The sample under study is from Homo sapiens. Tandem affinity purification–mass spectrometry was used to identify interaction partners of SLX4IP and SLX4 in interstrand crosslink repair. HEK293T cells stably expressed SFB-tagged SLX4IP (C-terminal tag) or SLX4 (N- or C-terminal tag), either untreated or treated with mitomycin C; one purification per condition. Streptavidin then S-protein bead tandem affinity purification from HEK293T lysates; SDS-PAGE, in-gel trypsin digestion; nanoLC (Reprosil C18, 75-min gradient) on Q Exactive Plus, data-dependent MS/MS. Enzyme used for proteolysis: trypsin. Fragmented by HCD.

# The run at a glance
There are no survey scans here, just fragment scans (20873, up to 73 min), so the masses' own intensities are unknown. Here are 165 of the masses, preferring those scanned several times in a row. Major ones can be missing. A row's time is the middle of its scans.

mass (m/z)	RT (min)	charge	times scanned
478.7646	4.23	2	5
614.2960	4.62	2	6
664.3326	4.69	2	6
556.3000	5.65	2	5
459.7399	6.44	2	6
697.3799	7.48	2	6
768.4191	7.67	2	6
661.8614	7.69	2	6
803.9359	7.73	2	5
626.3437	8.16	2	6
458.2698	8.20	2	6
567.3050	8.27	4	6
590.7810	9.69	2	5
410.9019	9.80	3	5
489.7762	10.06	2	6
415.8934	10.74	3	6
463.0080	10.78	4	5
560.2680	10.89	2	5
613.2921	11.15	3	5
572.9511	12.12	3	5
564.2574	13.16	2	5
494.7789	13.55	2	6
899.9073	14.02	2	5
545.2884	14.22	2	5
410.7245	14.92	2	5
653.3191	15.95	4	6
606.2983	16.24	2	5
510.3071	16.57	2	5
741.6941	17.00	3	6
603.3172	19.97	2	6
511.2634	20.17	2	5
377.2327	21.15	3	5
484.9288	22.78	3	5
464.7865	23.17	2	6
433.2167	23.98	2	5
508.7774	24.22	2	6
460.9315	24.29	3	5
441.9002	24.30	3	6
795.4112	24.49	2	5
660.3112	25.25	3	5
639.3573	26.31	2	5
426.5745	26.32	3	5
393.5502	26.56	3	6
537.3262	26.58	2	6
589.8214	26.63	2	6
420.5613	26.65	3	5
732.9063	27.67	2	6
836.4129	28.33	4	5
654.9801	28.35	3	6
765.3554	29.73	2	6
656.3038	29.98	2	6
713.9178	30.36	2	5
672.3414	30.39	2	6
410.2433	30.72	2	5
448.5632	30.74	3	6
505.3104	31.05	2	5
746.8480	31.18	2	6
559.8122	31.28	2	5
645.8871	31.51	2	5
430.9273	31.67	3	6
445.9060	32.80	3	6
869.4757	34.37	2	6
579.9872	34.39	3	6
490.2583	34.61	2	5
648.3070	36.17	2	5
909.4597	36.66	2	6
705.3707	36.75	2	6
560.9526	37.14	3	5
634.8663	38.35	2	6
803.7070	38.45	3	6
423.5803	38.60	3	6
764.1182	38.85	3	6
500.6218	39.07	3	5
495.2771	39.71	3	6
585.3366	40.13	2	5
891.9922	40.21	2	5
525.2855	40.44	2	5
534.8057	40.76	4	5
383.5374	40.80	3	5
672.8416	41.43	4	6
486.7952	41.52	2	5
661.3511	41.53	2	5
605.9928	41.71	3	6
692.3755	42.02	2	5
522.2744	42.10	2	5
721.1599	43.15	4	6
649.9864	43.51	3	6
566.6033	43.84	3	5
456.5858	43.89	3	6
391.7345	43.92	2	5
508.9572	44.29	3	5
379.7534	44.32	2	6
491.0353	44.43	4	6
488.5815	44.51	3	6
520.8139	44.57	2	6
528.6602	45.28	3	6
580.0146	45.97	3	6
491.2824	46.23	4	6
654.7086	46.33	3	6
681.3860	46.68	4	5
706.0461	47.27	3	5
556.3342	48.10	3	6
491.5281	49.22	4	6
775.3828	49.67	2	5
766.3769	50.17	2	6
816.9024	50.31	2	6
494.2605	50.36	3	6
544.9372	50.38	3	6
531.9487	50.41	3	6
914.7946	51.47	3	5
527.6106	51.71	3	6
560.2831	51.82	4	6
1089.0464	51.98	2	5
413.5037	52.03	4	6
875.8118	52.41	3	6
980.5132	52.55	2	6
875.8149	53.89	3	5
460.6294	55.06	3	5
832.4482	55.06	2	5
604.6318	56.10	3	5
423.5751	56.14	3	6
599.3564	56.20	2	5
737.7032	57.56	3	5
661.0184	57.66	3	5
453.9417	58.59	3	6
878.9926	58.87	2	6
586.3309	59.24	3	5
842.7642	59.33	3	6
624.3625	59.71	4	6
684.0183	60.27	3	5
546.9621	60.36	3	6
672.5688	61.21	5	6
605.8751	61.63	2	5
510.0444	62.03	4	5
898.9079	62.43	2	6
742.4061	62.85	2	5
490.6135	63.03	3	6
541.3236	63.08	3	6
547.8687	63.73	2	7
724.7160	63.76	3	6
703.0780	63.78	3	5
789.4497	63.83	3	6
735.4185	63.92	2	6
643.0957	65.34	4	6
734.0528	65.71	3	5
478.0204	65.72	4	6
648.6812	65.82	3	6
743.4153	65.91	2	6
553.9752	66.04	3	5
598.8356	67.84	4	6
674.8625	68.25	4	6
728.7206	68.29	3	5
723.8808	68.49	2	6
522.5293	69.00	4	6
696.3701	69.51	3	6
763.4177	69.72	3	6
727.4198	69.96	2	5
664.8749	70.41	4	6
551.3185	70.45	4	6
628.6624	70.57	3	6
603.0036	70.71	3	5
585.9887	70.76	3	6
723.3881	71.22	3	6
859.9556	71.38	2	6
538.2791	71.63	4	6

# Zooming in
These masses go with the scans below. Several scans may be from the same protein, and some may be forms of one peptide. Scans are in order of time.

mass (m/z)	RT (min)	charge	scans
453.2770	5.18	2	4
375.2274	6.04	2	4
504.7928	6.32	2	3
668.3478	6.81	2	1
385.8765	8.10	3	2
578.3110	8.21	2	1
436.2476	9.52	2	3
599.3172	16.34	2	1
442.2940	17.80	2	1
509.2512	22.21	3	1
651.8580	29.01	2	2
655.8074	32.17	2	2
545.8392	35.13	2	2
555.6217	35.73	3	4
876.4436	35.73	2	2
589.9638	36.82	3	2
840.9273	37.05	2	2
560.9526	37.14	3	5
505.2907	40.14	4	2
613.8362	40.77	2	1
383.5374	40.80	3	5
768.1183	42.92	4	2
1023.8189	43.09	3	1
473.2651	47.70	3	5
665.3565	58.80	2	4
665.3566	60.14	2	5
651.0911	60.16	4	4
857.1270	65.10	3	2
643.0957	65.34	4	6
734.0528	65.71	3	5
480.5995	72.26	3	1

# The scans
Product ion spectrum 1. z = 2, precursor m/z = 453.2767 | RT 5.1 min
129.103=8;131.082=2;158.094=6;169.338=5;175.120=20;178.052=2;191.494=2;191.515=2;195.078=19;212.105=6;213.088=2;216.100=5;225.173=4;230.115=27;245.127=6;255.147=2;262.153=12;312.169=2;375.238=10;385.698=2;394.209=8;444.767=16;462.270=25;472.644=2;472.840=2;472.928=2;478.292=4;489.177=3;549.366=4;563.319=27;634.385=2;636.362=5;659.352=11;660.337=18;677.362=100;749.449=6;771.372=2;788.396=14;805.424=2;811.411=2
Interpretation: RLAHVGPR
Estimated probability: 99%
Next best: n/a
Source protein: Structure-specific endonuclease subunit SLX1 (SLX1A, Q9BQ83)
Annotation: 175.120 -> y1; 636.362 -> y6; 749.449 -> y7; 478.292 -> b4; 634.385 -> b6; 158.094 -> y1-17; 255.147 -> y2-17; 312.169 -> y3-17; 444.767 -> prec-17^2
Likely also present: TQNTSLSR, 2+, precursor 453.74. Ions: 230.115 -> b2; 262.153 -> y2; 375.238 -> y3; 462.270 -> y4; 563.319 -> y5; 677.362 -> y6; 805.424 -> y7

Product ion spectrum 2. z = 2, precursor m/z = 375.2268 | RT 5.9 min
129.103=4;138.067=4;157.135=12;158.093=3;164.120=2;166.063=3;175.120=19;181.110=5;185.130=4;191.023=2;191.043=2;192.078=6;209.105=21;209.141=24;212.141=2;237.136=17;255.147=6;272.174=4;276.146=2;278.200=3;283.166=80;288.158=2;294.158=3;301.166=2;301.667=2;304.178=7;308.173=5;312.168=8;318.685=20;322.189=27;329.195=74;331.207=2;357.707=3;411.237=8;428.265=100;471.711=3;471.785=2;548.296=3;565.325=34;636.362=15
Relative to scan 1, the neutral mass is about 156.10 Da lighter. Recurring here: scan 1's y1 and y6. Moved by the same mass: scan 1's b4 to 322.189 (b3 here).
Interpretation: LAHVGPR
Estimated probability: 99%
Next best: n/a
Source protein: Structure-specific endonuclease subunit SLX1 (SLX1A, Q9BQ83)
Annotation: 175.120 -> y1; 272.174 -> y2; 329.195 -> y3; 428.265 -> y4; 565.325 -> y5; 283.166 -> y5^2; 636.362 -> y6; 318.685 -> y6^2; 185.130 -> b2; 322.189 -> b3; 158.093 -> y1-17; 255.147 -> y2-17; 312.168 -> y3-17; 411.237 -> y4-17; 548.296 -> y5-17; 304.178 -> b3-18; 157.135 -> a2; 181.110 -> int. AH-28; 209.105 -> int. AH; 209.141 -> int. HV-28; 237.136 -> int. HV; 294.158 -> int. HVG; 308.173 -> int. AHV

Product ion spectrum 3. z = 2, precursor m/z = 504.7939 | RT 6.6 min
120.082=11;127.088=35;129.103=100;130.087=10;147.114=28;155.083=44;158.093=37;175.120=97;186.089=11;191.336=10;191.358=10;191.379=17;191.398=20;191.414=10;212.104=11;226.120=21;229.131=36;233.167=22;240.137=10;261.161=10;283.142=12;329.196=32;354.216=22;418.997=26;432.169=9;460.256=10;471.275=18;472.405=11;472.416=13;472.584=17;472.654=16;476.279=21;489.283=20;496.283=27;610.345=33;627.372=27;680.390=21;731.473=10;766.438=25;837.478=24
Interpretation: GPAGVAARPGR
Estimated probability: 99%
Next best: n/a
Source protein: Structure-specific endonuclease subunit SLX1 (SLX1A, Q9BQ83)
Annotation: 175.120 -> y1; 329.196 -> y3; 627.372 -> y6; 476.279 -> y10^2; 155.083 -> b2; 226.120 -> b3; 283.142 -> b4; 680.390 -> b8; 158.093 -> y1-17; 610.345 -> y6-17; 766.438 -> y8-17; 837.478 -> y9-17; 127.088 -> a2; 496.283 -> prec-17^2

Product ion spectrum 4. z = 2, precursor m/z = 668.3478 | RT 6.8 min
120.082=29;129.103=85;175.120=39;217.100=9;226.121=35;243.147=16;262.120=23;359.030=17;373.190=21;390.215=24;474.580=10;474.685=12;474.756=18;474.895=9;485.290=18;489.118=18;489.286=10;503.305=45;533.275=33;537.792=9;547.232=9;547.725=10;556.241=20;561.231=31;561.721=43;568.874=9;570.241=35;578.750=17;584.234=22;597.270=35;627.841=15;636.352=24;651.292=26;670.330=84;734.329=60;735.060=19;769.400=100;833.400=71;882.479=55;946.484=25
Interpretation: FNKIVHSSM[+15.9949]TR
Estimated probability: 99%
Next best: n/a
Source protein: Serine/threonine-protein phosphatase PGAM5, mitochondrial (PGAM5, Q96HS1)
Annotation: 175.120 -> y1; 597.270 -> y5; 734.329 -> y6; 833.400 -> y7; 946.484 -> y8; 537.792 -> y9^2; 262.120 -> b2; 390.215 -> b3; 503.305 -> b4; 533.275 -> y5-64; 670.330 -> y6-64; 769.400 -> y7-64; 882.479 -> y8-64; 373.190 -> b3-17; 485.290 -> b4-18; 636.352 -> prec-64^2; 120.082 -> Imm-F

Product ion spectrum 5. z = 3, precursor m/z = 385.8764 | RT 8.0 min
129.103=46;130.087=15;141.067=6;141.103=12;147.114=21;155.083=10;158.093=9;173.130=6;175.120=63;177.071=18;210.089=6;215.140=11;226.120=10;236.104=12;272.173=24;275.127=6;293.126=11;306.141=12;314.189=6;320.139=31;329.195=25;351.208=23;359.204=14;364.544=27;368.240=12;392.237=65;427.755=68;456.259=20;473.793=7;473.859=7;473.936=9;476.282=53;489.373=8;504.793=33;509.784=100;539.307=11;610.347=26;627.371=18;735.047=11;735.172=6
Compared with scan 3, this peptide measures about 147.03 Da heavier. The peaks in common include that scan's y1, y3, y6 and y10^2.
Interpretation: M[+15.9949]GPAGVAARPGR
Estimated probability: 99%
Next best: n/a
Source protein: Structure-specific endonuclease subunit SLX1 (SLX1A, Q9BQ83)
Annotation: 175.120 -> y1; 329.195 -> y3; 627.371 -> y6; 314.189 -> y6^2; 392.237 -> y8^2; 427.755 -> y9^2; 476.282 -> y10^2; 504.793 -> y11^2; 158.093 -> y1-17; 539.307 -> y5-17; 610.347 -> y6-17; 141.067 -> b2-64; 177.071 -> a2; 364.544 -> prec-64^3; 155.083 -> int. GP; 226.120 -> int. GPA

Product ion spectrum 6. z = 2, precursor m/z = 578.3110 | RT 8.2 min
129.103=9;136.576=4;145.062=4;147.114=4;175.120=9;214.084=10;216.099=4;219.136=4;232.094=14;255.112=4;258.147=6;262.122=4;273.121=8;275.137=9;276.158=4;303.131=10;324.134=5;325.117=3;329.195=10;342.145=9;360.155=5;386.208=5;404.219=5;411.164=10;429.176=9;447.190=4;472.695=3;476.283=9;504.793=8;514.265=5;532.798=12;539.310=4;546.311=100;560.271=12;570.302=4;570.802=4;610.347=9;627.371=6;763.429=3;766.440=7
The same neutral mass as scan 5, at another charge and at about the same time. Recurring here: scan 5's y1, y3, y6, y10^2 and y11^2.
Interpretation: M[+15.9949]GPAGVAARPGR
Estimated probability: 90%
Next best: n/a
Source protein: Structure-specific endonuclease subunit SLX1 (SLX1A, Q9BQ83)
Annotation: 175.120 -> y1; 329.195 -> y3; 627.371 -> y6; 476.283 -> y10^2; 504.793 -> y11^2; 539.310 -> y5-17; 610.347 -> y6-17; 766.440 -> y8-17; 763.429 -> b9-64; 546.311 -> prec-64^2

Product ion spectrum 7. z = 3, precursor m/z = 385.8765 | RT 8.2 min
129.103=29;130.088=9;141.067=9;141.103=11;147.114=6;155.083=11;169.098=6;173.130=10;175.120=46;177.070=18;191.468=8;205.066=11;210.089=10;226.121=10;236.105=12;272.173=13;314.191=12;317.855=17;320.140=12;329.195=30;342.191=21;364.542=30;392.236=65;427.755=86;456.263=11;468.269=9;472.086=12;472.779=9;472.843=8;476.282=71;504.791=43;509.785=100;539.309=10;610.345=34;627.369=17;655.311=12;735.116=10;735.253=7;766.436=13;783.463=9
The same neutral mass as scan 6, in a different charge state and at about the same time. Recurring here: scan 6's y1, y3, y6, y10^2 and y11^2.
Interpretation: M[+15.9949]GPAGVAARPGR
Estimated probability: 99%
Next best: n/a
Source protein: Structure-specific endonuclease subunit SLX1 (SLX1A, Q9BQ83)
Annotation: 175.120 -> y1; 329.195 -> y3; 627.369 -> y6; 314.191 -> y6^2; 783.463 -> y8; 392.236 -> y8^2; 427.755 -> y9^2; 476.282 -> y10^2; 317.855 -> y10^3; 504.791 -> y11^2; 205.066 -> b2; 468.269 -> y4-17; 539.309 -> y5-17; 610.345 -> y6-17; 766.436 -> y8-17; 141.067 -> b2-64; 177.070 -> a2; 364.542 -> prec-64^3; 141.103 -> int. PA-28; 155.083 -> int. GP; 169.098 -> int. PA; 226.121 -> int. GPA

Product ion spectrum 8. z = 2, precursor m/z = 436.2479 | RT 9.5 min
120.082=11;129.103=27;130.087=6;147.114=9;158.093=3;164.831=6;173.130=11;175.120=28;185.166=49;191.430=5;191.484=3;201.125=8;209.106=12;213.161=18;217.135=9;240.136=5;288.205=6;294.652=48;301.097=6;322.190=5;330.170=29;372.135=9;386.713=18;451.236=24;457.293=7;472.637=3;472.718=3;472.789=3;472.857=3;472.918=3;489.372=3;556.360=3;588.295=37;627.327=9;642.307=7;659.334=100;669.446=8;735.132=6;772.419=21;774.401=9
Interpretation: VLAHM[+31.9898]LR
Estimated probability: 90%
Next best: n/a
Source protein: Structure-specific endonuclease subunit SLX1 (SLX1A, Q9BQ83)
Annotation: 175.120 -> y1; 288.205 -> y2; 451.236 -> y3; 588.295 -> y4; 294.652 -> y4^2; 659.334 -> y5; 330.170 -> y5^2; 772.419 -> y6; 386.713 -> y6^2; 213.161 -> b2; 158.093 -> y1-17; 642.307 -> y5-17; 185.166 -> a2; 209.106 -> int. AH; 301.097 -> int. HM[+31.9898]; 322.190 -> int. LAH; 372.135 -> int. AHM[+31.9898]

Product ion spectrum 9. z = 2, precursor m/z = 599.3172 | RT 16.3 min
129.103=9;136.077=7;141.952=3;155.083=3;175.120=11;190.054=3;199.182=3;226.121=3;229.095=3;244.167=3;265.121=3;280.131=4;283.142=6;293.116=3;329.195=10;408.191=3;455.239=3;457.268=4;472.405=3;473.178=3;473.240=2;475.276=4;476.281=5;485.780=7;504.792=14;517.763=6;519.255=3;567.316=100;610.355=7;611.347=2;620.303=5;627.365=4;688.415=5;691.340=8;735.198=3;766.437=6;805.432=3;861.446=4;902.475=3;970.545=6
Relative to scan 7, this peptide measures about 42.01 Da heavier. The peaks in common include that scan's y1, y3, y10^2 and y11^2.
Interpretation: [+42.0106]-M[+15.9949]GPAGVAARPGR
Estimated probability: 90%
Next best: n/a
Source protein: Structure-specific endonuclease subunit SLX1 (SLX1A, Q9BQ83)
Annotation: 175.120 -> y1; 329.195 -> y3; 476.281 -> y10^2; 504.792 -> y11^2; 190.054 -> b1; 766.437 -> y8-17; 280.131 -> b3-64; 408.191 -> b5-64; 805.432 -> b9-64; 567.316 -> prec-64^2

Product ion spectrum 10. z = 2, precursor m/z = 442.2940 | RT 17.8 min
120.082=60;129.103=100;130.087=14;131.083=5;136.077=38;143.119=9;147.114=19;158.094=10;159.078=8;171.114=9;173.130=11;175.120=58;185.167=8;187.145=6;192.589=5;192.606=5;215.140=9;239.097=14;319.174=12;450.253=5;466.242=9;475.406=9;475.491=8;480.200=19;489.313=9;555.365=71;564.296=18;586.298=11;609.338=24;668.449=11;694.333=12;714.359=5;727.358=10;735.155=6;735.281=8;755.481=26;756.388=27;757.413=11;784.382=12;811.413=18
Interpretation: KSIPALVR
Estimated probability: 98%
Next best: n/a
Source protein: Condensin-2 complex subunit D3 (NCAPD3, P42695)
Annotation: 175.120 -> y1; 555.365 -> y5; 668.449 -> y6; 755.481 -> y7; 158.094 -> y1-17

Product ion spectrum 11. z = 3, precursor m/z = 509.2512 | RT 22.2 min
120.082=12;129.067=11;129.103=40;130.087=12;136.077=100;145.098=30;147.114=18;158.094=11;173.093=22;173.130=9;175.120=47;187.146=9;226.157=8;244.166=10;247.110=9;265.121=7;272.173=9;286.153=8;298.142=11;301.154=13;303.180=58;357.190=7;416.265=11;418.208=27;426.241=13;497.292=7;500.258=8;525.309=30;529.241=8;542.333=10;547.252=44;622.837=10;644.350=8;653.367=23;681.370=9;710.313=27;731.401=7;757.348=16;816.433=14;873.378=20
Interpretation: KPEAVQYYEDGAR
Estimated probability: 99%
Next best: n/a
Source protein: Serine/threonine-protein phosphatase PGAM5, mitochondrial (PGAM5, Q96HS1)
Annotation: 175.120 -> y1; 303.180 -> y3; 418.208 -> y4; 547.252 -> y5; 710.313 -> y6; 873.378 -> y7; 226.157 -> b2; 426.241 -> b4; 525.309 -> b5; 653.367 -> b6; 816.433 -> b7; 158.094 -> y1-17; 286.153 -> y3-17; 529.241 -> y5-18; 265.121 -> y5-18^2; 129.067 -> int. GA; 298.142 -> int. PEA; 136.077 -> Imm-Y

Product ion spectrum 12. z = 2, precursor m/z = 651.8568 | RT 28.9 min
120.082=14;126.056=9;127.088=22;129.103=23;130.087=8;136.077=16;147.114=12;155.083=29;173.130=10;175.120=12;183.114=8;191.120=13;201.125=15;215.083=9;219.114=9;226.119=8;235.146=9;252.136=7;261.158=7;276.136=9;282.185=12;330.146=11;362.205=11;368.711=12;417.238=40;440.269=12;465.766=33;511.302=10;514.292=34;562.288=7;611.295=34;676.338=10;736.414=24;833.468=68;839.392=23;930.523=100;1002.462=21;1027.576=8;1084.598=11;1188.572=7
Interpretation: AFGPPPPQAPAPR
Estimated probability: 99%
Next best: n/a
Source protein: Structure-specific endonuclease subunit SLX1 (SLX1A, Q9BQ83)
Annotation: 175.120 -> y1; 440.269 -> y4; 511.302 -> y5; 736.414 -> y7; 368.711 -> y7^2; 833.468 -> y8; 417.238 -> y8^2; 930.523 -> y9; 465.766 -> y9^2; 1027.576 -> y10; 514.292 -> y10^2; 1084.598 -> y11; 219.114 -> b2; 276.136 -> b3; 191.120 -> a2; 127.088 -> int. GP-28; 155.083 -> int. GP; 226.119 -> int. PQ; 252.136 -> int. GPP; 120.082 -> Imm-F

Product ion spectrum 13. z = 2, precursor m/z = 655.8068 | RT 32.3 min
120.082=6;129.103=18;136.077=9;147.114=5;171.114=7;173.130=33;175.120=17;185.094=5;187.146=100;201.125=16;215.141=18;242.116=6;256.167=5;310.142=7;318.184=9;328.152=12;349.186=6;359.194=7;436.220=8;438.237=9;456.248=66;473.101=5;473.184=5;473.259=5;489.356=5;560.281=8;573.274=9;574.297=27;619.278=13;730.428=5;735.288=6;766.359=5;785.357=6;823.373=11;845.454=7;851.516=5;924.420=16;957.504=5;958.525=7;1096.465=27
Interpretation: TLGDTGFM[+31.9898]PPDK
Estimated probability: 90%
Next best: n/a
Source protein: Serine/threonine-protein phosphatase PGAM5, mitochondrial (PGAM5, Q96HS1)
Annotation: 147.114 -> y1; 359.194 -> y3; 456.248 -> y4; 619.278 -> y5; 766.359 -> y6; 823.373 -> y7; 924.420 -> y8; 1096.465 -> y10; 215.141 -> b2; 129.103 -> y1-18; 438.237 -> y4-18; 187.146 -> a2; 171.114 -> int. LG; 310.142 -> int. PPD; 120.082 -> Imm-F

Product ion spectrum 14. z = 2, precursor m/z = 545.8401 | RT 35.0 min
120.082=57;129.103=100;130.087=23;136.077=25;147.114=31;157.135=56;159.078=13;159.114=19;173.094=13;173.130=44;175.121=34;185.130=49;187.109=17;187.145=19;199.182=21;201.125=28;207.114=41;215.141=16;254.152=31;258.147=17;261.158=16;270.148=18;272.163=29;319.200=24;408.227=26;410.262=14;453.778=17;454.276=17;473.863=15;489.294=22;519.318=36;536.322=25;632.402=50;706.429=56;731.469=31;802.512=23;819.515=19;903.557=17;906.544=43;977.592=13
Interpretation: LASLGLKFNK
Estimated probability: 99%
Next best: n/a
Source protein: Serine/threonine-protein phosphatase PGAM5, mitochondrial (PGAM5, Q96HS1)
Annotation: 147.114 -> y1; 261.158 -> y2; 408.227 -> y3; 536.322 -> y4; 706.429 -> y6; 819.515 -> y7; 410.262 -> y7^2; 906.544 -> y8; 453.778 -> y8^2; 977.592 -> y9; 489.294 -> y9^2; 185.130 -> b2; 272.163 -> b3; 129.103 -> y1-18; 130.087 -> y1-17; 254.152 -> b3-18; 157.135 -> a2; 159.078 -> int. AS; 173.130 -> int. SL-28; 201.125 -> int. SL; 258.147 -> int. SLG; 120.082 -> Imm-F; 454.276 -> y8^2 13C
Likely also present: VSTAVLSITAK, 2+, precursor 545.34. Ions: 187.109 -> b2; 319.200 -> y3; 519.318 -> y5; 632.402 -> y6; 731.469 -> y7; 802.512 -> y8; 903.557 -> y9

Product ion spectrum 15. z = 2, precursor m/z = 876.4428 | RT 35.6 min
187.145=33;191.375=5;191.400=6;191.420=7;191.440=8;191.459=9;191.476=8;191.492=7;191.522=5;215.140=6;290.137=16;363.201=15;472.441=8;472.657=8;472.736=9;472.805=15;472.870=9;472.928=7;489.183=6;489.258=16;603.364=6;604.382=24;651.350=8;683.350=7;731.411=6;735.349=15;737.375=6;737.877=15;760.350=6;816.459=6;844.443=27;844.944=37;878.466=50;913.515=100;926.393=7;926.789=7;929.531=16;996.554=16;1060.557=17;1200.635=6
Interpretation: TLGDTGFM[+15.9949]PPDKITRS
Estimated probability: 90%
Next best: n/a
Source protein: Serine/threonine-protein phosphatase PGAM5, mitochondrial (PGAM5, Q96HS1)
Annotation: 363.201 -> y3; 604.382 -> y5; 816.459 -> y7; 913.515 -> y8; 1060.557 -> y9; 683.350 -> y12^2; 215.140 -> b2; 996.554 -> y9-64; 651.350 -> y12-64^2; 187.145 -> a2; 844.443 -> prec-64^2; 844.944 -> prec-64^2 13C

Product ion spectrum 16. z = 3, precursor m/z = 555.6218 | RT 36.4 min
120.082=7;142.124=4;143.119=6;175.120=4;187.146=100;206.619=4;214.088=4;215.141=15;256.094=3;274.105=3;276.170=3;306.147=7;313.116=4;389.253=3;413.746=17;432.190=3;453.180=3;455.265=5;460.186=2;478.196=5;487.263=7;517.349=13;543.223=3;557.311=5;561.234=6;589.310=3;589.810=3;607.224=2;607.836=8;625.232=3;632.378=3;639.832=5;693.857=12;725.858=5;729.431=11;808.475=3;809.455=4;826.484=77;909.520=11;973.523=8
Against scan 15, this peptide measures about 87.03 Da lighter. Recurring here: scan 15's b2. Shifted by that mass: scan 15's y3 to 276.170 (y2 here), y5 to 517.349 (y4 here), y7 to 729.431 (y6 here), y8 to 826.484 (y7 here), y9 to 973.523 (y8 here).
Interpretation: TLGDTGFM[+15.9949]PPDKITR
Estimated probability: 99%
Next best: n/a
Source protein: Serine/threonine-protein phosphatase PGAM5, mitochondrial (PGAM5, Q96HS1)
Annotation: 175.120 -> y1; 276.170 -> y2; 389.253 -> y3; 517.349 -> y4; 632.378 -> y5; 729.431 -> y6; 826.484 -> y7; 413.746 -> y7^2; 973.523 -> y8; 487.263 -> y8^2; 589.310 -> y10^2; 639.832 -> y11^2; 725.858 -> y13^2; 215.141 -> b2; 808.475 -> y7-18; 809.455 -> y7-17; 909.520 -> y8-64; 455.265 -> y8-64^2; 557.311 -> y10-64^2; 607.836 -> y11-64^2; 693.857 -> y13-64^2; 187.146 -> a2; 256.094 -> int. GDT-18; 274.105 -> int. GDT; 306.147 -> int. TGF; 453.180 -> int. TGFM[+15.9949]; 120.082 -> Imm-F; 589.810 -> y10^2 13C

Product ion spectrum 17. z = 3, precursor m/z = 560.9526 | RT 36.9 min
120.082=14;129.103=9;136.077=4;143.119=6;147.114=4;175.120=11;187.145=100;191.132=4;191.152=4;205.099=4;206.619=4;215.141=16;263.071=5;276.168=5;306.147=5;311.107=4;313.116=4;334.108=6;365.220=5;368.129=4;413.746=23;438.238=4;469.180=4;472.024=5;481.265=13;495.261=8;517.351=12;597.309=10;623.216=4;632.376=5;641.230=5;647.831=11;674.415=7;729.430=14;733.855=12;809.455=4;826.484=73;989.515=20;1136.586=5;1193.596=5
Compared with scan 13, this peptide measures about 370.24 Da heavier. The peaks in common include that scan's b2. Moved by the same mass: that scan's y1 to 517.351 (y4 here), y3 to 729.430 (y6 here), y4 to 826.484 (y7 here), y5 to 989.515 (y8 here), y6 to 1136.586 (y9 here).
Interpretation: TLGDTGFM[+31.9898]PPDKITR
Estimated probability: 90%
Next best: n/a
Source protein: Serine/threonine-protein phosphatase PGAM5, mitochondrial (PGAM5, Q96HS1)
Annotation: 175.120 -> y1; 276.168 -> y2; 517.351 -> y4; 632.376 -> y5; 729.430 -> y6; 365.220 -> y6^2; 826.484 -> y7; 413.746 -> y7^2; 989.515 -> y8; 495.261 -> y8^2; 1136.586 -> y9; 1193.596 -> y10; 597.309 -> y10^2; 647.831 -> y11^2; 733.855 -> y13^2; 215.141 -> b2; 809.455 -> y7-17; 187.145 -> a2; 205.099 -> int. GF; 306.147 -> int. TGF; 311.107 -> int. FM[+31.9898]; 368.129 -> int. GFM[+31.9898]; 438.238 -> int. PPDK; 469.180 -> int. TGFM[+31.9898]; 120.082 -> Imm-F

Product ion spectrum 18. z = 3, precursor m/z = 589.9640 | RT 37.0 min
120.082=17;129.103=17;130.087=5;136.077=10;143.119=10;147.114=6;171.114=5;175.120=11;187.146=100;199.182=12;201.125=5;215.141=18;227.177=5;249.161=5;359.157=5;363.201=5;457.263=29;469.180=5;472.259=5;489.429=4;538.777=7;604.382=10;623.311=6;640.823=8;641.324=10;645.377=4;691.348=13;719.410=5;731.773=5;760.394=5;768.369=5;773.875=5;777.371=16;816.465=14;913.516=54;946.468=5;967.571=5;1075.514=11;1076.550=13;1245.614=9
Relative to scan 17, the neutral mass is about 87.03 Da heavier. Recurring here: scan 17's b2. Moved by the same mass: scan 17's y2 to 363.201 (y3 here), y4 to 604.382 (y5 here), y5 to 719.410 (y6 here), y6 to 816.465 (y7 here), y7 to 913.516 (y8 here).
Interpretation: TLGDTGFM[+31.9898]PPDKITRS
Estimated probability: 90%
Next best: n/a
Source protein: Serine/threonine-protein phosphatase PGAM5, mitochondrial (PGAM5, Q96HS1)
Annotation: 363.201 -> y3; 604.382 -> y5; 719.410 -> y6; 816.465 -> y7; 913.516 -> y8; 457.263 -> y8^2; 1076.550 -> y9; 538.777 -> y9^2; 640.823 -> y11^2; 691.348 -> y12^2; 777.371 -> y14^2; 215.141 -> b2; 768.369 -> y14-18^2; 187.146 -> a2; 143.119 -> int. LG-28; 171.114 -> int. LG; 469.180 -> int. TGFM[+31.9898]; 120.082 -> Imm-F; 641.324 -> y11^2 13C

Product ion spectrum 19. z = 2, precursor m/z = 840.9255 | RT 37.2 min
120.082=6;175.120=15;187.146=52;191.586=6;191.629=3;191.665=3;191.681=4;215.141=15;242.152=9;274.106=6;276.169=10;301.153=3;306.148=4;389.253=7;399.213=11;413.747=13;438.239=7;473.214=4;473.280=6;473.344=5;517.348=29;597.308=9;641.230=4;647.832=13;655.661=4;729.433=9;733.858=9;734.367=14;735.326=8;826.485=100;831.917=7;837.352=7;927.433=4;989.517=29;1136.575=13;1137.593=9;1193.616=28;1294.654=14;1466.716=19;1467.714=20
The same neutral mass as scan 17, in a different charge state and at about the same time. The peaks in common include that scan's y7, y7^2, y8, y9, y10, y10^2, y11^2 and y13^2.
Interpretation: TLGDTGFM[+31.9898]PPDKITR
Estimated probability: 90%
Next best: n/a
Source protein: Serine/threonine-protein phosphatase PGAM5, mitochondrial (PGAM5, Q96HS1)
Annotation: 175.120 -> y1; 276.169 -> y2; 389.253 -> y3; 517.348 -> y4; 729.433 -> y6; 826.485 -> y7; 413.747 -> y7^2; 989.517 -> y8; 1136.575 -> y9; 1193.616 -> y10; 597.308 -> y10^2; 1294.654 -> y11; 647.832 -> y11^2; 1466.716 -> y13; 733.858 -> y13^2; 215.141 -> b2; 837.352 -> b8-18; 187.146 -> a2; 831.917 -> prec-18^2; 274.106 -> int. GDT; 306.148 -> int. TGF; 438.239 -> int. PPDK; 120.082 -> Imm-F; 734.367 -> y13^2 13C; 1467.714 -> y13 13C

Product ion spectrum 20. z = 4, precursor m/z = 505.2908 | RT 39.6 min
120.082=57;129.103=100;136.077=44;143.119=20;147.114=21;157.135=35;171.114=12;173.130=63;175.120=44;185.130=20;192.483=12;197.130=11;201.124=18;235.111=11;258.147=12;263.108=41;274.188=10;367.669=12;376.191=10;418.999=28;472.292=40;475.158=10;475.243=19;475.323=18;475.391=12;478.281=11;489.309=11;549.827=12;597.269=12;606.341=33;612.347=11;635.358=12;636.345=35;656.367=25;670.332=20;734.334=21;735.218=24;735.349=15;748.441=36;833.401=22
Against scan 4, this peptide measures about 682.45 Da heavier. The peaks in common include that scan's y1, y5, y6 and y7.
Interpretation: LASLGLKFNKIVHSSM[+15.9949]TR
Estimated probability: 90%
Next best: n/a
Source protein: Serine/threonine-protein phosphatase PGAM5, mitochondrial (PGAM5, Q96HS1)
Annotation: 175.120 -> y1; 597.269 -> y5; 734.334 -> y6; 367.669 -> y6^2; 833.401 -> y7; 185.130 -> b2; 670.332 -> y6-64; 157.135 -> a2; 258.147 -> int. SLG; 120.082 -> Imm-F

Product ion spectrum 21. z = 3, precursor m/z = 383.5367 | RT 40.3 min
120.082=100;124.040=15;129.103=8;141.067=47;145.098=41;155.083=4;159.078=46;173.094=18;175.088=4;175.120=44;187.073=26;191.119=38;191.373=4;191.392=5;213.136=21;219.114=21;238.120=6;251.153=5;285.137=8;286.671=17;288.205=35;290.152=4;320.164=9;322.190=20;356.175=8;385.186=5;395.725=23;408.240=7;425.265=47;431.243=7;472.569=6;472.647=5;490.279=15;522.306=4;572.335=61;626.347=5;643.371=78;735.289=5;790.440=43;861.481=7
Interpretation: GETAFAFHLR
Estimated probability: 99%
Next best: n/a
Source protein: Structure-specific endonuclease subunit SLX1 (SLX1A, Q9BQ83)
Annotation: 175.120 -> y1; 288.205 -> y2; 425.265 -> y3; 213.136 -> y3^2; 572.335 -> y4; 286.671 -> y4^2; 643.371 -> y5; 322.190 -> y5^2; 790.440 -> y6; 395.725 -> y6^2; 861.481 -> y7; 431.243 -> y7^2; 187.073 -> b2; 408.240 -> y3-17; 626.347 -> y5-17; 159.078 -> a2; 145.098 -> int. TA-28; 155.083 -> int. TA-18; 173.094 -> int. TA; 191.119 -> int. AF-28; 219.114 -> int. AF; 251.153 -> int. HL; 285.137 -> int. FH; 290.152 -> int. AFA; 320.164 -> int. TAF; 356.175 -> int. AFH; 120.082 -> Imm-F

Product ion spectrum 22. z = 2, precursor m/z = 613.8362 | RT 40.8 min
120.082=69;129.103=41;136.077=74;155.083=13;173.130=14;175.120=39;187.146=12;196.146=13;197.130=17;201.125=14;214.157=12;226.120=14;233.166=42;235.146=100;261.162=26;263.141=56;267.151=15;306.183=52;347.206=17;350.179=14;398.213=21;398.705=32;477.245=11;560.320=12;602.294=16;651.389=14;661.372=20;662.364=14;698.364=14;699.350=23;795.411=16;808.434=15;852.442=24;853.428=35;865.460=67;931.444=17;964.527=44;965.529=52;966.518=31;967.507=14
Interpretation: VYVGFTVNTAR
Estimated probability: 99%
Next best: n/a
Source protein: Structure-specific endonuclease subunit SLX1 (SLX1A, Q9BQ83)
Annotation: 175.120 -> y1; 347.206 -> y3; 560.320 -> y5; 661.372 -> y6; 808.434 -> y7; 865.460 -> y8; 964.527 -> y9; 263.141 -> b2; 235.146 -> a2; 173.130 -> int. TV-28; 201.125 -> int. TV; 120.082 -> Imm-F; 136.077 -> Imm-Y; 965.529 -> y9 13C

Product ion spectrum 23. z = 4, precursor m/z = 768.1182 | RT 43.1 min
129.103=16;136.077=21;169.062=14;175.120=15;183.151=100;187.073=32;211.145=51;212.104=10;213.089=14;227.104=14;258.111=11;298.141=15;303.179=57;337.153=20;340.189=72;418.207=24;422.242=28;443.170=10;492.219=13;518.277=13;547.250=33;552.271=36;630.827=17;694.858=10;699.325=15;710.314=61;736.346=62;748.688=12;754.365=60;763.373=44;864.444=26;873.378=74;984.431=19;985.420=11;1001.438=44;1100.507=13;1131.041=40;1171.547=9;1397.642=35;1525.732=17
Compared with scan 11, the neutral mass is about 1543.71 Da heavier. The peaks in common include that scan's y1, y3, y4, y5, y6 and y7.
Interpretation: EGAPIEPDPPVSHW[+31.9898]KPEAVQYYEDGAR
Estimated probability: 80%
Next best: n/a
Source protein: Serine/threonine-protein phosphatase PGAM5, mitochondrial (PGAM5, Q96HS1), if the peptide is right
Annotation: 175.120 -> y1; 303.179 -> y3; 418.207 -> y4; 547.250 -> y5; 710.314 -> y6; 873.378 -> y7; 1001.438 -> y8; 1100.507 -> y9; 1171.547 -> y10; 1397.642 -> y12; 699.325 -> y12^2; 1525.732 -> y13; 763.373 -> y13^2; 1131.041 -> y19^2; 754.365 -> y19^3; 187.073 -> b2; 258.111 -> b3; 492.219 -> y8-18^2; 169.062 -> b2-18; 337.153 -> b4-18; 183.151 -> int. PI-28; 211.145 -> int. PI; 213.089 -> int. PD; 227.104 -> int. EP; 298.141 -> int. PEA; 340.189 -> int. PIE; 443.170 -> int. SHW[+31.9898]; 518.277 -> int. PPVSH; 552.271 -> int. PIEPD; 736.346 -> int. PPVSHW[+31.9898]; 136.077 -> Imm-Y

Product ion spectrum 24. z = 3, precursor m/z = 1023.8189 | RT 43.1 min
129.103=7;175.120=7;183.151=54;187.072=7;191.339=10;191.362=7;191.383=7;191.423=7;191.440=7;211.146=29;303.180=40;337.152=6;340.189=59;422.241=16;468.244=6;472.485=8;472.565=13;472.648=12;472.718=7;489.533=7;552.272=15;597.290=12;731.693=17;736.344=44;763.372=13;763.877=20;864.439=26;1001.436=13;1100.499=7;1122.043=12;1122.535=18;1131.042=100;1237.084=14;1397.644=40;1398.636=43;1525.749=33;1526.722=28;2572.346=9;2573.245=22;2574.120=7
Interpretation: EGAPIEPDPPVSHW[+31.9898]KPEAVQYYEDGAR
Estimated probability: 35%
Next best: n/a
Source protein: Serine/threonine-protein phosphatase PGAM5, mitochondrial (PGAM5, Q96HS1), if the peptide is right
Annotation: 175.120 -> y1; 303.180 -> y3; 1001.436 -> y8; 1100.499 -> y9; 1397.644 -> y12; 1525.749 -> y13; 763.372 -> y13^2; 1131.042 -> y19^2; 1237.084 -> y21^2; 187.072 -> b2; 468.244 -> b5; 597.290 -> b6; 1122.043 -> y19-18^2; 1122.535 -> y19-17^2; 337.152 -> b4-18; 183.151 -> int. PI-28; 211.146 -> int. PI; 340.189 -> int. PIE; 552.272 -> int. PIEPD; 736.344 -> int. PPVSHW[+31.9898]; 763.877 -> y13^2 13C; 1398.636 -> y12 13C

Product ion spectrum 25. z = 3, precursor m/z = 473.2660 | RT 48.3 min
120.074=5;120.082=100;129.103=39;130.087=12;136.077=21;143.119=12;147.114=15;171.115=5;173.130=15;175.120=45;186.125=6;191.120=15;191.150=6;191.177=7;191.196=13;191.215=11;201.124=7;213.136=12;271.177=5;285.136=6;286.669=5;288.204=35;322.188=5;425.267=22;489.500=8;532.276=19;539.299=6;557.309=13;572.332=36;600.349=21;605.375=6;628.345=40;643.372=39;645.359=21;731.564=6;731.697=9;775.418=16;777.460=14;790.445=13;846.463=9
Compared with scan 21, this peptide measures about 269.19 Da heavier. Recurring here: scan 21's y2, y3, y3^2, y4, y4^2, y5, y5^2 and y6.
Interpretation: LRGETAFAFHLR
Estimated probability: 99%
Next best: n/a
Source protein: Structure-specific endonuclease subunit SLX1 (SLX1A, Q9BQ83)
Annotation: 175.120 -> y1; 288.204 -> y2; 425.267 -> y3; 213.136 -> y3^2; 572.332 -> y4; 286.669 -> y4^2; 643.372 -> y5; 322.188 -> y5^2; 790.445 -> y6; 557.309 -> b5; 628.345 -> b6; 775.418 -> b7; 846.463 -> b8; 271.177 -> y2-17; 539.299 -> b5-18; 600.349 -> a6; 285.136 -> int. FH; 120.082 -> Imm-F

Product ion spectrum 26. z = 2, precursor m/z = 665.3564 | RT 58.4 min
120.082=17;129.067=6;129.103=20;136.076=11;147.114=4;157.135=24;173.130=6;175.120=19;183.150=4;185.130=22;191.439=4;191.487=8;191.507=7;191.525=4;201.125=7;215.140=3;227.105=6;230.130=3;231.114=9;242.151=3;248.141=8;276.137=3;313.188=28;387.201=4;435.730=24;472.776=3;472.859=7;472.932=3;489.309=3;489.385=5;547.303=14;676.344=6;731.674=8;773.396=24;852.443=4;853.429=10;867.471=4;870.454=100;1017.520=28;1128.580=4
Interpretation: ALQFPPEGW[+15.9949]LR
Estimated probability: 70%
Next best: n/a
Source protein: Serine/threonine-protein phosphatase PGAM5, mitochondrial (PGAM5, Q96HS1), if the peptide is right
Annotation: 175.120 -> y1; 547.303 -> y4; 676.344 -> y5; 773.396 -> y6; 387.201 -> y6^2; 870.454 -> y7; 435.730 -> y7^2; 1017.520 -> y8; 185.130 -> b2; 313.188 -> b3; 852.443 -> y7-18; 853.429 -> y7-17; 157.135 -> a2; 227.105 -> int. PE; 242.151 -> int. LQ; 248.141 -> int. QF-28; 276.137 -> int. QF; 120.082 -> Imm-F

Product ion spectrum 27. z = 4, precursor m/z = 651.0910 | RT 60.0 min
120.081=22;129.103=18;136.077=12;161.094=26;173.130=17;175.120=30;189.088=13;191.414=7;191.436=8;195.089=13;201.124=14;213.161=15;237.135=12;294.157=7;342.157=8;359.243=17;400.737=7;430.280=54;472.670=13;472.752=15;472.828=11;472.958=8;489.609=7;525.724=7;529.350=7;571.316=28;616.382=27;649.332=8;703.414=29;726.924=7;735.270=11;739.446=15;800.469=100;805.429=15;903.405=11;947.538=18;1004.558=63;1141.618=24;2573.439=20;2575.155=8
Interpretation: TSGRGPW[+31.9898]EM[+15.9949]VLVVHGFPSSVAALR
Estimated probability: 80%
Next best: n/a
Source protein: Structure-specific endonuclease subunit SLX1 (SLX1A, Q9BQ83), if the peptide is right
Annotation: 175.120 -> y1; 359.243 -> y3; 430.280 -> y4; 529.350 -> y5; 616.382 -> y6; 703.414 -> y7; 800.469 -> y8; 400.737 -> y8^2; 947.538 -> y9; 1004.558 -> y10; 1141.618 -> y11; 571.316 -> y11^2; 726.924 -> y14^2; 189.088 -> b2; 903.405 -> b8; 525.724 -> b9^2; 161.094 -> a2; 195.089 -> int. HG; 213.161 -> int. VL; 237.135 -> int. VH; 294.157 -> int. VHG; 342.157 -> int. HGF; 120.081 -> Imm-F

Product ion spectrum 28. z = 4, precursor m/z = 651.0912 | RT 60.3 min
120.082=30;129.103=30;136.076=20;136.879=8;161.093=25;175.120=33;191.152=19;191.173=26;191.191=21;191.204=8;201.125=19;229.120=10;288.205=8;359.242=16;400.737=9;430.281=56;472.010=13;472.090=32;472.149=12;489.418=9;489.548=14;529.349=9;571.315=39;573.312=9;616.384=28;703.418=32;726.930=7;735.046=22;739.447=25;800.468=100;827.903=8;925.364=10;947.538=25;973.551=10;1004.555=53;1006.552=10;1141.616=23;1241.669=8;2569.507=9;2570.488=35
Interpretation: TSGRGPW[+31.9898]EM[+15.9949]VLVVHGFPSSVAALR
Estimated probability: 70%
Next best: TSGRGP[+15.9949]W[+31.9898]EMVLVVHGFPSSVAALR, probability 5%
Too few site-determining ions to place the modification firmly.
Source protein: Structure-specific endonuclease subunit SLX1 (SLX1A, Q9BQ83), if the peptide is right
Annotation (best match): 175.120 -> y1; 288.205 -> y2; 359.242 -> y3; 430.281 -> y4; 529.349 -> y5; 616.384 -> y6; 703.418 -> y7; 800.468 -> y8; 400.737 -> y8^2; 947.538 -> y9; 1004.555 -> y10; 1141.616 -> y11; 571.315 -> y11^2; 726.930 -> y14^2; 827.903 -> b15^2; 161.093 -> a2; 120.082 -> Imm-F

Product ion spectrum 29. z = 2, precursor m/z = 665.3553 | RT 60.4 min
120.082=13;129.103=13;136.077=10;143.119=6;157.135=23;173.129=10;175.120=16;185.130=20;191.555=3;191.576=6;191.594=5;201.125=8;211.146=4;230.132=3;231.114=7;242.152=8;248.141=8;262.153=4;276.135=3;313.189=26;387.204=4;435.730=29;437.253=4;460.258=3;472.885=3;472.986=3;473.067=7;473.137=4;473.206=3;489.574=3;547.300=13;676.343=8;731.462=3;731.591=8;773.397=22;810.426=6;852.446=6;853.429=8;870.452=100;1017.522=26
Interpretation: ALQFPPEGW[+15.9949]LR
Estimated probability: 70%
Next best: n/a
Source protein: Serine/threonine-protein phosphatase PGAM5, mitochondrial (PGAM5, Q96HS1), if the peptide is right
Annotation: 175.120 -> y1; 547.300 -> y4; 676.343 -> y5; 773.397 -> y6; 387.204 -> y6^2; 870.452 -> y7; 435.730 -> y7^2; 1017.522 -> y8; 185.130 -> b2; 313.189 -> b3; 460.258 -> b4; 852.446 -> y7-18; 853.429 -> y7-17; 157.135 -> a2; 242.152 -> int. LQ; 248.141 -> int. QF-28; 276.135 -> int. QF; 120.082 -> Imm-F

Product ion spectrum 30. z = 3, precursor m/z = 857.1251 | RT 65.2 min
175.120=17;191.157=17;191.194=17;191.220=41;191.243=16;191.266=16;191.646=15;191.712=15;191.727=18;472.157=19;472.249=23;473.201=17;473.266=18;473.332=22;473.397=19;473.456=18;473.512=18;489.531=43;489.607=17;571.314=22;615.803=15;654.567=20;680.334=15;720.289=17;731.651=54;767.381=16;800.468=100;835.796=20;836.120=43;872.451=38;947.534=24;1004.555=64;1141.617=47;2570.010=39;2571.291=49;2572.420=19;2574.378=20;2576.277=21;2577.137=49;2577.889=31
Interpretation: TSGRGPWEM[+15.9949]VLVVHGFPSSVAALR
Estimated probability: 90%
Next best: n/a
Source protein: Structure-specific endonuclease subunit SLX1 (SLX1A, Q9BQ83)
Annotation: 175.120 -> y1; 800.468 -> y8; 947.534 -> y9; 1004.555 -> y10; 1141.617 -> y11; 571.314 -> y11^2; 615.803 -> b11^2

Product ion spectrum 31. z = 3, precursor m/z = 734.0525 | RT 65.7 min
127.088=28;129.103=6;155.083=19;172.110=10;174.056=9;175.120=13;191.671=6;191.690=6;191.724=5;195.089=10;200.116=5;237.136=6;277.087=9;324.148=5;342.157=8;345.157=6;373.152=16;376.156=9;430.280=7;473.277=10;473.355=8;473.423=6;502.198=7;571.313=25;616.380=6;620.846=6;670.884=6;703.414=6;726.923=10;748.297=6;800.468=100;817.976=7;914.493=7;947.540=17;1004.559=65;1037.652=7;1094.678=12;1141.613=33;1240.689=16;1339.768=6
Compared with scan 30, this peptide measures about 369.22 Da lighter. The peaks in common include scan 30's y1, y8, y9, y10, y11 and y11^2.
Interpretation: GPW[+31.9898]EM[+15.9949]VLVVHGFPSSVAALR
Estimated probability: 90%
Next best: n/a
Source protein: Structure-specific endonuclease subunit SLX1 (SLX1A, Q9BQ83)
Annotation: 175.120 -> y1; 430.280 -> y4; 616.380 -> y6; 703.414 -> y7; 800.468 -> y8; 947.540 -> y9; 1004.559 -> y10; 1141.613 -> y11; 571.313 -> y11^2; 1240.689 -> y12; 620.846 -> y12^2; 1339.768 -> y13; 726.923 -> y14^2; 914.493 -> y17^2; 155.083 -> b2; 373.152 -> b3; 502.198 -> b4; 748.297 -> b6; 127.088 -> a2; 345.157 -> a3; 195.089 -> int. HG; 237.136 -> int. VH; 277.087 -> int. EM[+15.9949]; 342.157 -> int. HGF; 376.156 -> int. EM[+15.9949]V

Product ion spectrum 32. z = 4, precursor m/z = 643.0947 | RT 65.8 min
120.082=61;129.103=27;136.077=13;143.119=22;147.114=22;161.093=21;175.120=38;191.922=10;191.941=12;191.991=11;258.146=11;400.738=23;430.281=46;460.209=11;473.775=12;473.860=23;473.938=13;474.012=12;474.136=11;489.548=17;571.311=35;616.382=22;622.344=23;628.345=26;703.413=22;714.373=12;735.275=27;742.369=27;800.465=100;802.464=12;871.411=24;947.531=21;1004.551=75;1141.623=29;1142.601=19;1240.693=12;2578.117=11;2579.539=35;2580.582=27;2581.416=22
The same neutral mass as scan 30, at another charge. The peaks in common include scan 30's y1, y8, y9, y10, y11 and y11^2.
Interpretation: TSGRGPWEM[+15.9949]VLVVHGFPSSVAALR
Estimated probability: 90%
Next best: n/a
Source protein: Structure-specific endonuclease subunit SLX1 (SLX1A, Q9BQ83)
Annotation: 175.120 -> y1; 430.281 -> y4; 616.382 -> y6; 703.413 -> y7; 800.465 -> y8; 400.738 -> y8^2; 947.531 -> y9; 1004.551 -> y10; 1141.623 -> y11; 571.311 -> y11^2; 1240.693 -> y12; 742.369 -> b7; 871.411 -> b8; 161.093 -> a2; 714.373 -> a7; 258.146 -> int. SVA; 120.082 -> Imm-F

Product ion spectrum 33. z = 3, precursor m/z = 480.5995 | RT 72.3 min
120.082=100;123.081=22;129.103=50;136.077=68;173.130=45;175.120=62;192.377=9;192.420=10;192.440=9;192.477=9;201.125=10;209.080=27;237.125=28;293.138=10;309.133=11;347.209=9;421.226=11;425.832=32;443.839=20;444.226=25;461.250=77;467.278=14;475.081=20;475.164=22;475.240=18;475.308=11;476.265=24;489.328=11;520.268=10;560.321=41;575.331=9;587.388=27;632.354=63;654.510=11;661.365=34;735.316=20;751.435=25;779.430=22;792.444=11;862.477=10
Against scan 22, the neutral mass is about 213.12 Da heavier. Shared peaks include scan 22's y1, y3, y5 and y6. Moved by the same mass: that scan's b2 to 476.265 (b4 here).
Interpretation: GRVYVGFTVNTAR
Estimated probability: 99%
Next best: n/a
Source protein: Structure-specific endonuclease subunit SLX1 (SLX1A, Q9BQ83)
Annotation: 175.120 -> y1; 347.209 -> y3; 461.250 -> y4; 560.321 -> y5; 661.365 -> y6; 476.265 -> b4; 575.331 -> b5; 632.354 -> b6; 779.430 -> b7; 444.226 -> y4-17; 862.477 -> b8-18; 751.435 -> a7; 173.130 -> int. TV-28; 201.125 -> int. TV; 120.082 -> Imm-F; 136.077 -> Imm-Y

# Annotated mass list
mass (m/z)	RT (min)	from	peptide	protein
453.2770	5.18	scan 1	RLAHVGPR	SLX1A
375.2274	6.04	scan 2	LAHVGPR	SLX1A
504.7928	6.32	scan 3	GPAGVAARPGR	SLX1A
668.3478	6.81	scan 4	FNKIVHSSM[+15.9949]TR	PGAM5
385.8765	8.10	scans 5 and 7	M[+15.9949]GPAGVAARPGR	SLX1A
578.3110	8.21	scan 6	M[+15.9949]GPAGVAARPGR	SLX1A
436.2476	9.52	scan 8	VLAHM[+31.9898]LR	SLX1A
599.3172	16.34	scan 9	[+42.0106]-M[+15.9949]GPAGVAARPGR	SLX1A
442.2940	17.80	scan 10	KSIPALVR	NCAPD3
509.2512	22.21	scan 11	KPEAVQYYEDGAR	PGAM5
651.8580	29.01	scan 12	AFGPPPPQAPAPR	SLX1A
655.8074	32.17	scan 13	TLGDTGFM[+31.9898]PPDK	PGAM5
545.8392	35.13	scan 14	LASLGLKFNK	PGAM5
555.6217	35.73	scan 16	TLGDTGFM[+15.9949]PPDKITR	PGAM5
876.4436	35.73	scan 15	TLGDTGFM[+15.9949]PPDKITRS	PGAM5
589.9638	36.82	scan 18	TLGDTGFM[+31.9898]PPDKITRS	PGAM5
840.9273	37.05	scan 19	TLGDTGFM[+31.9898]PPDKITR	PGAM5
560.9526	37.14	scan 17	TLGDTGFM[+31.9898]PPDKITR	PGAM5
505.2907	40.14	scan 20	LASLGLKFNKIVHSSM[+15.9949]TR	PGAM5
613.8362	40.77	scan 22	VYVGFTVNTAR	SLX1A
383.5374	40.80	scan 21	GETAFAFHLR	SLX1A
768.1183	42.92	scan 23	EGAPIEPDPPVSHW[+31.9898]KPEAVQYYEDGAR (uncertain)	PGAM5, if the peptide is right
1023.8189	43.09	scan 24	EGAPIEPDPPVSHW[+31.9898]KPEAVQYYEDGAR (only a guess)	PGAM5, if the peptide is right
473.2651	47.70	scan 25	LRGETAFAFHLR	SLX1A
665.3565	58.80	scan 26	ALQFPPEGW[+15.9949]LR (uncertain)	PGAM5, if the peptide is right
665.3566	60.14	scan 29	ALQFPPEGW[+15.9949]LR (uncertain)	PGAM5, if the peptide is right
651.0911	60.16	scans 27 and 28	TSGRGPW[+31.9898]EM[+15.9949]VLVVHGFPSSVAALR (uncertain)	SLX1A, if the peptide is right
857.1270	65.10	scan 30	TSGRGPWEM[+15.9949]VLVVHGFPSSVAALR	SLX1A
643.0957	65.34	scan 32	TSGRGPWEM[+15.9949]VLVVHGFPSSVAALR	SLX1A
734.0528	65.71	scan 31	GPW[+31.9898]EM[+15.9949]VLVVHGFPSSVAALR	SLX1A
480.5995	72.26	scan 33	GRVYVGFTVNTAR	SLX1A

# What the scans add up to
- Scans 1, 2, 3, 5, 6, 7, 8, 9, 12, 21, 22, 25, 30, 31, 32 and 33: 12 peptides of Structure-specific endonuclease subunit SLX1 (SLX1A, Q9BQ83). These scans cover residues 1-12, 28-40, 57-80, 93-119 and 152-164 of its 275 residues. Scans 27 and 28 may belong here too.
- Scans 4, 11, 13, 14, 15, 16, 17, 18, 19 and 20: 7 peptides of Serine/threonine-protein phosphatase PGAM5, mitochondrial (PGAM5, Q96HS1). These scans cover residues 135-152, 191-203 and 274-289 of its 289 residues. Scans 23, 24, 26 and 29 may belong here too.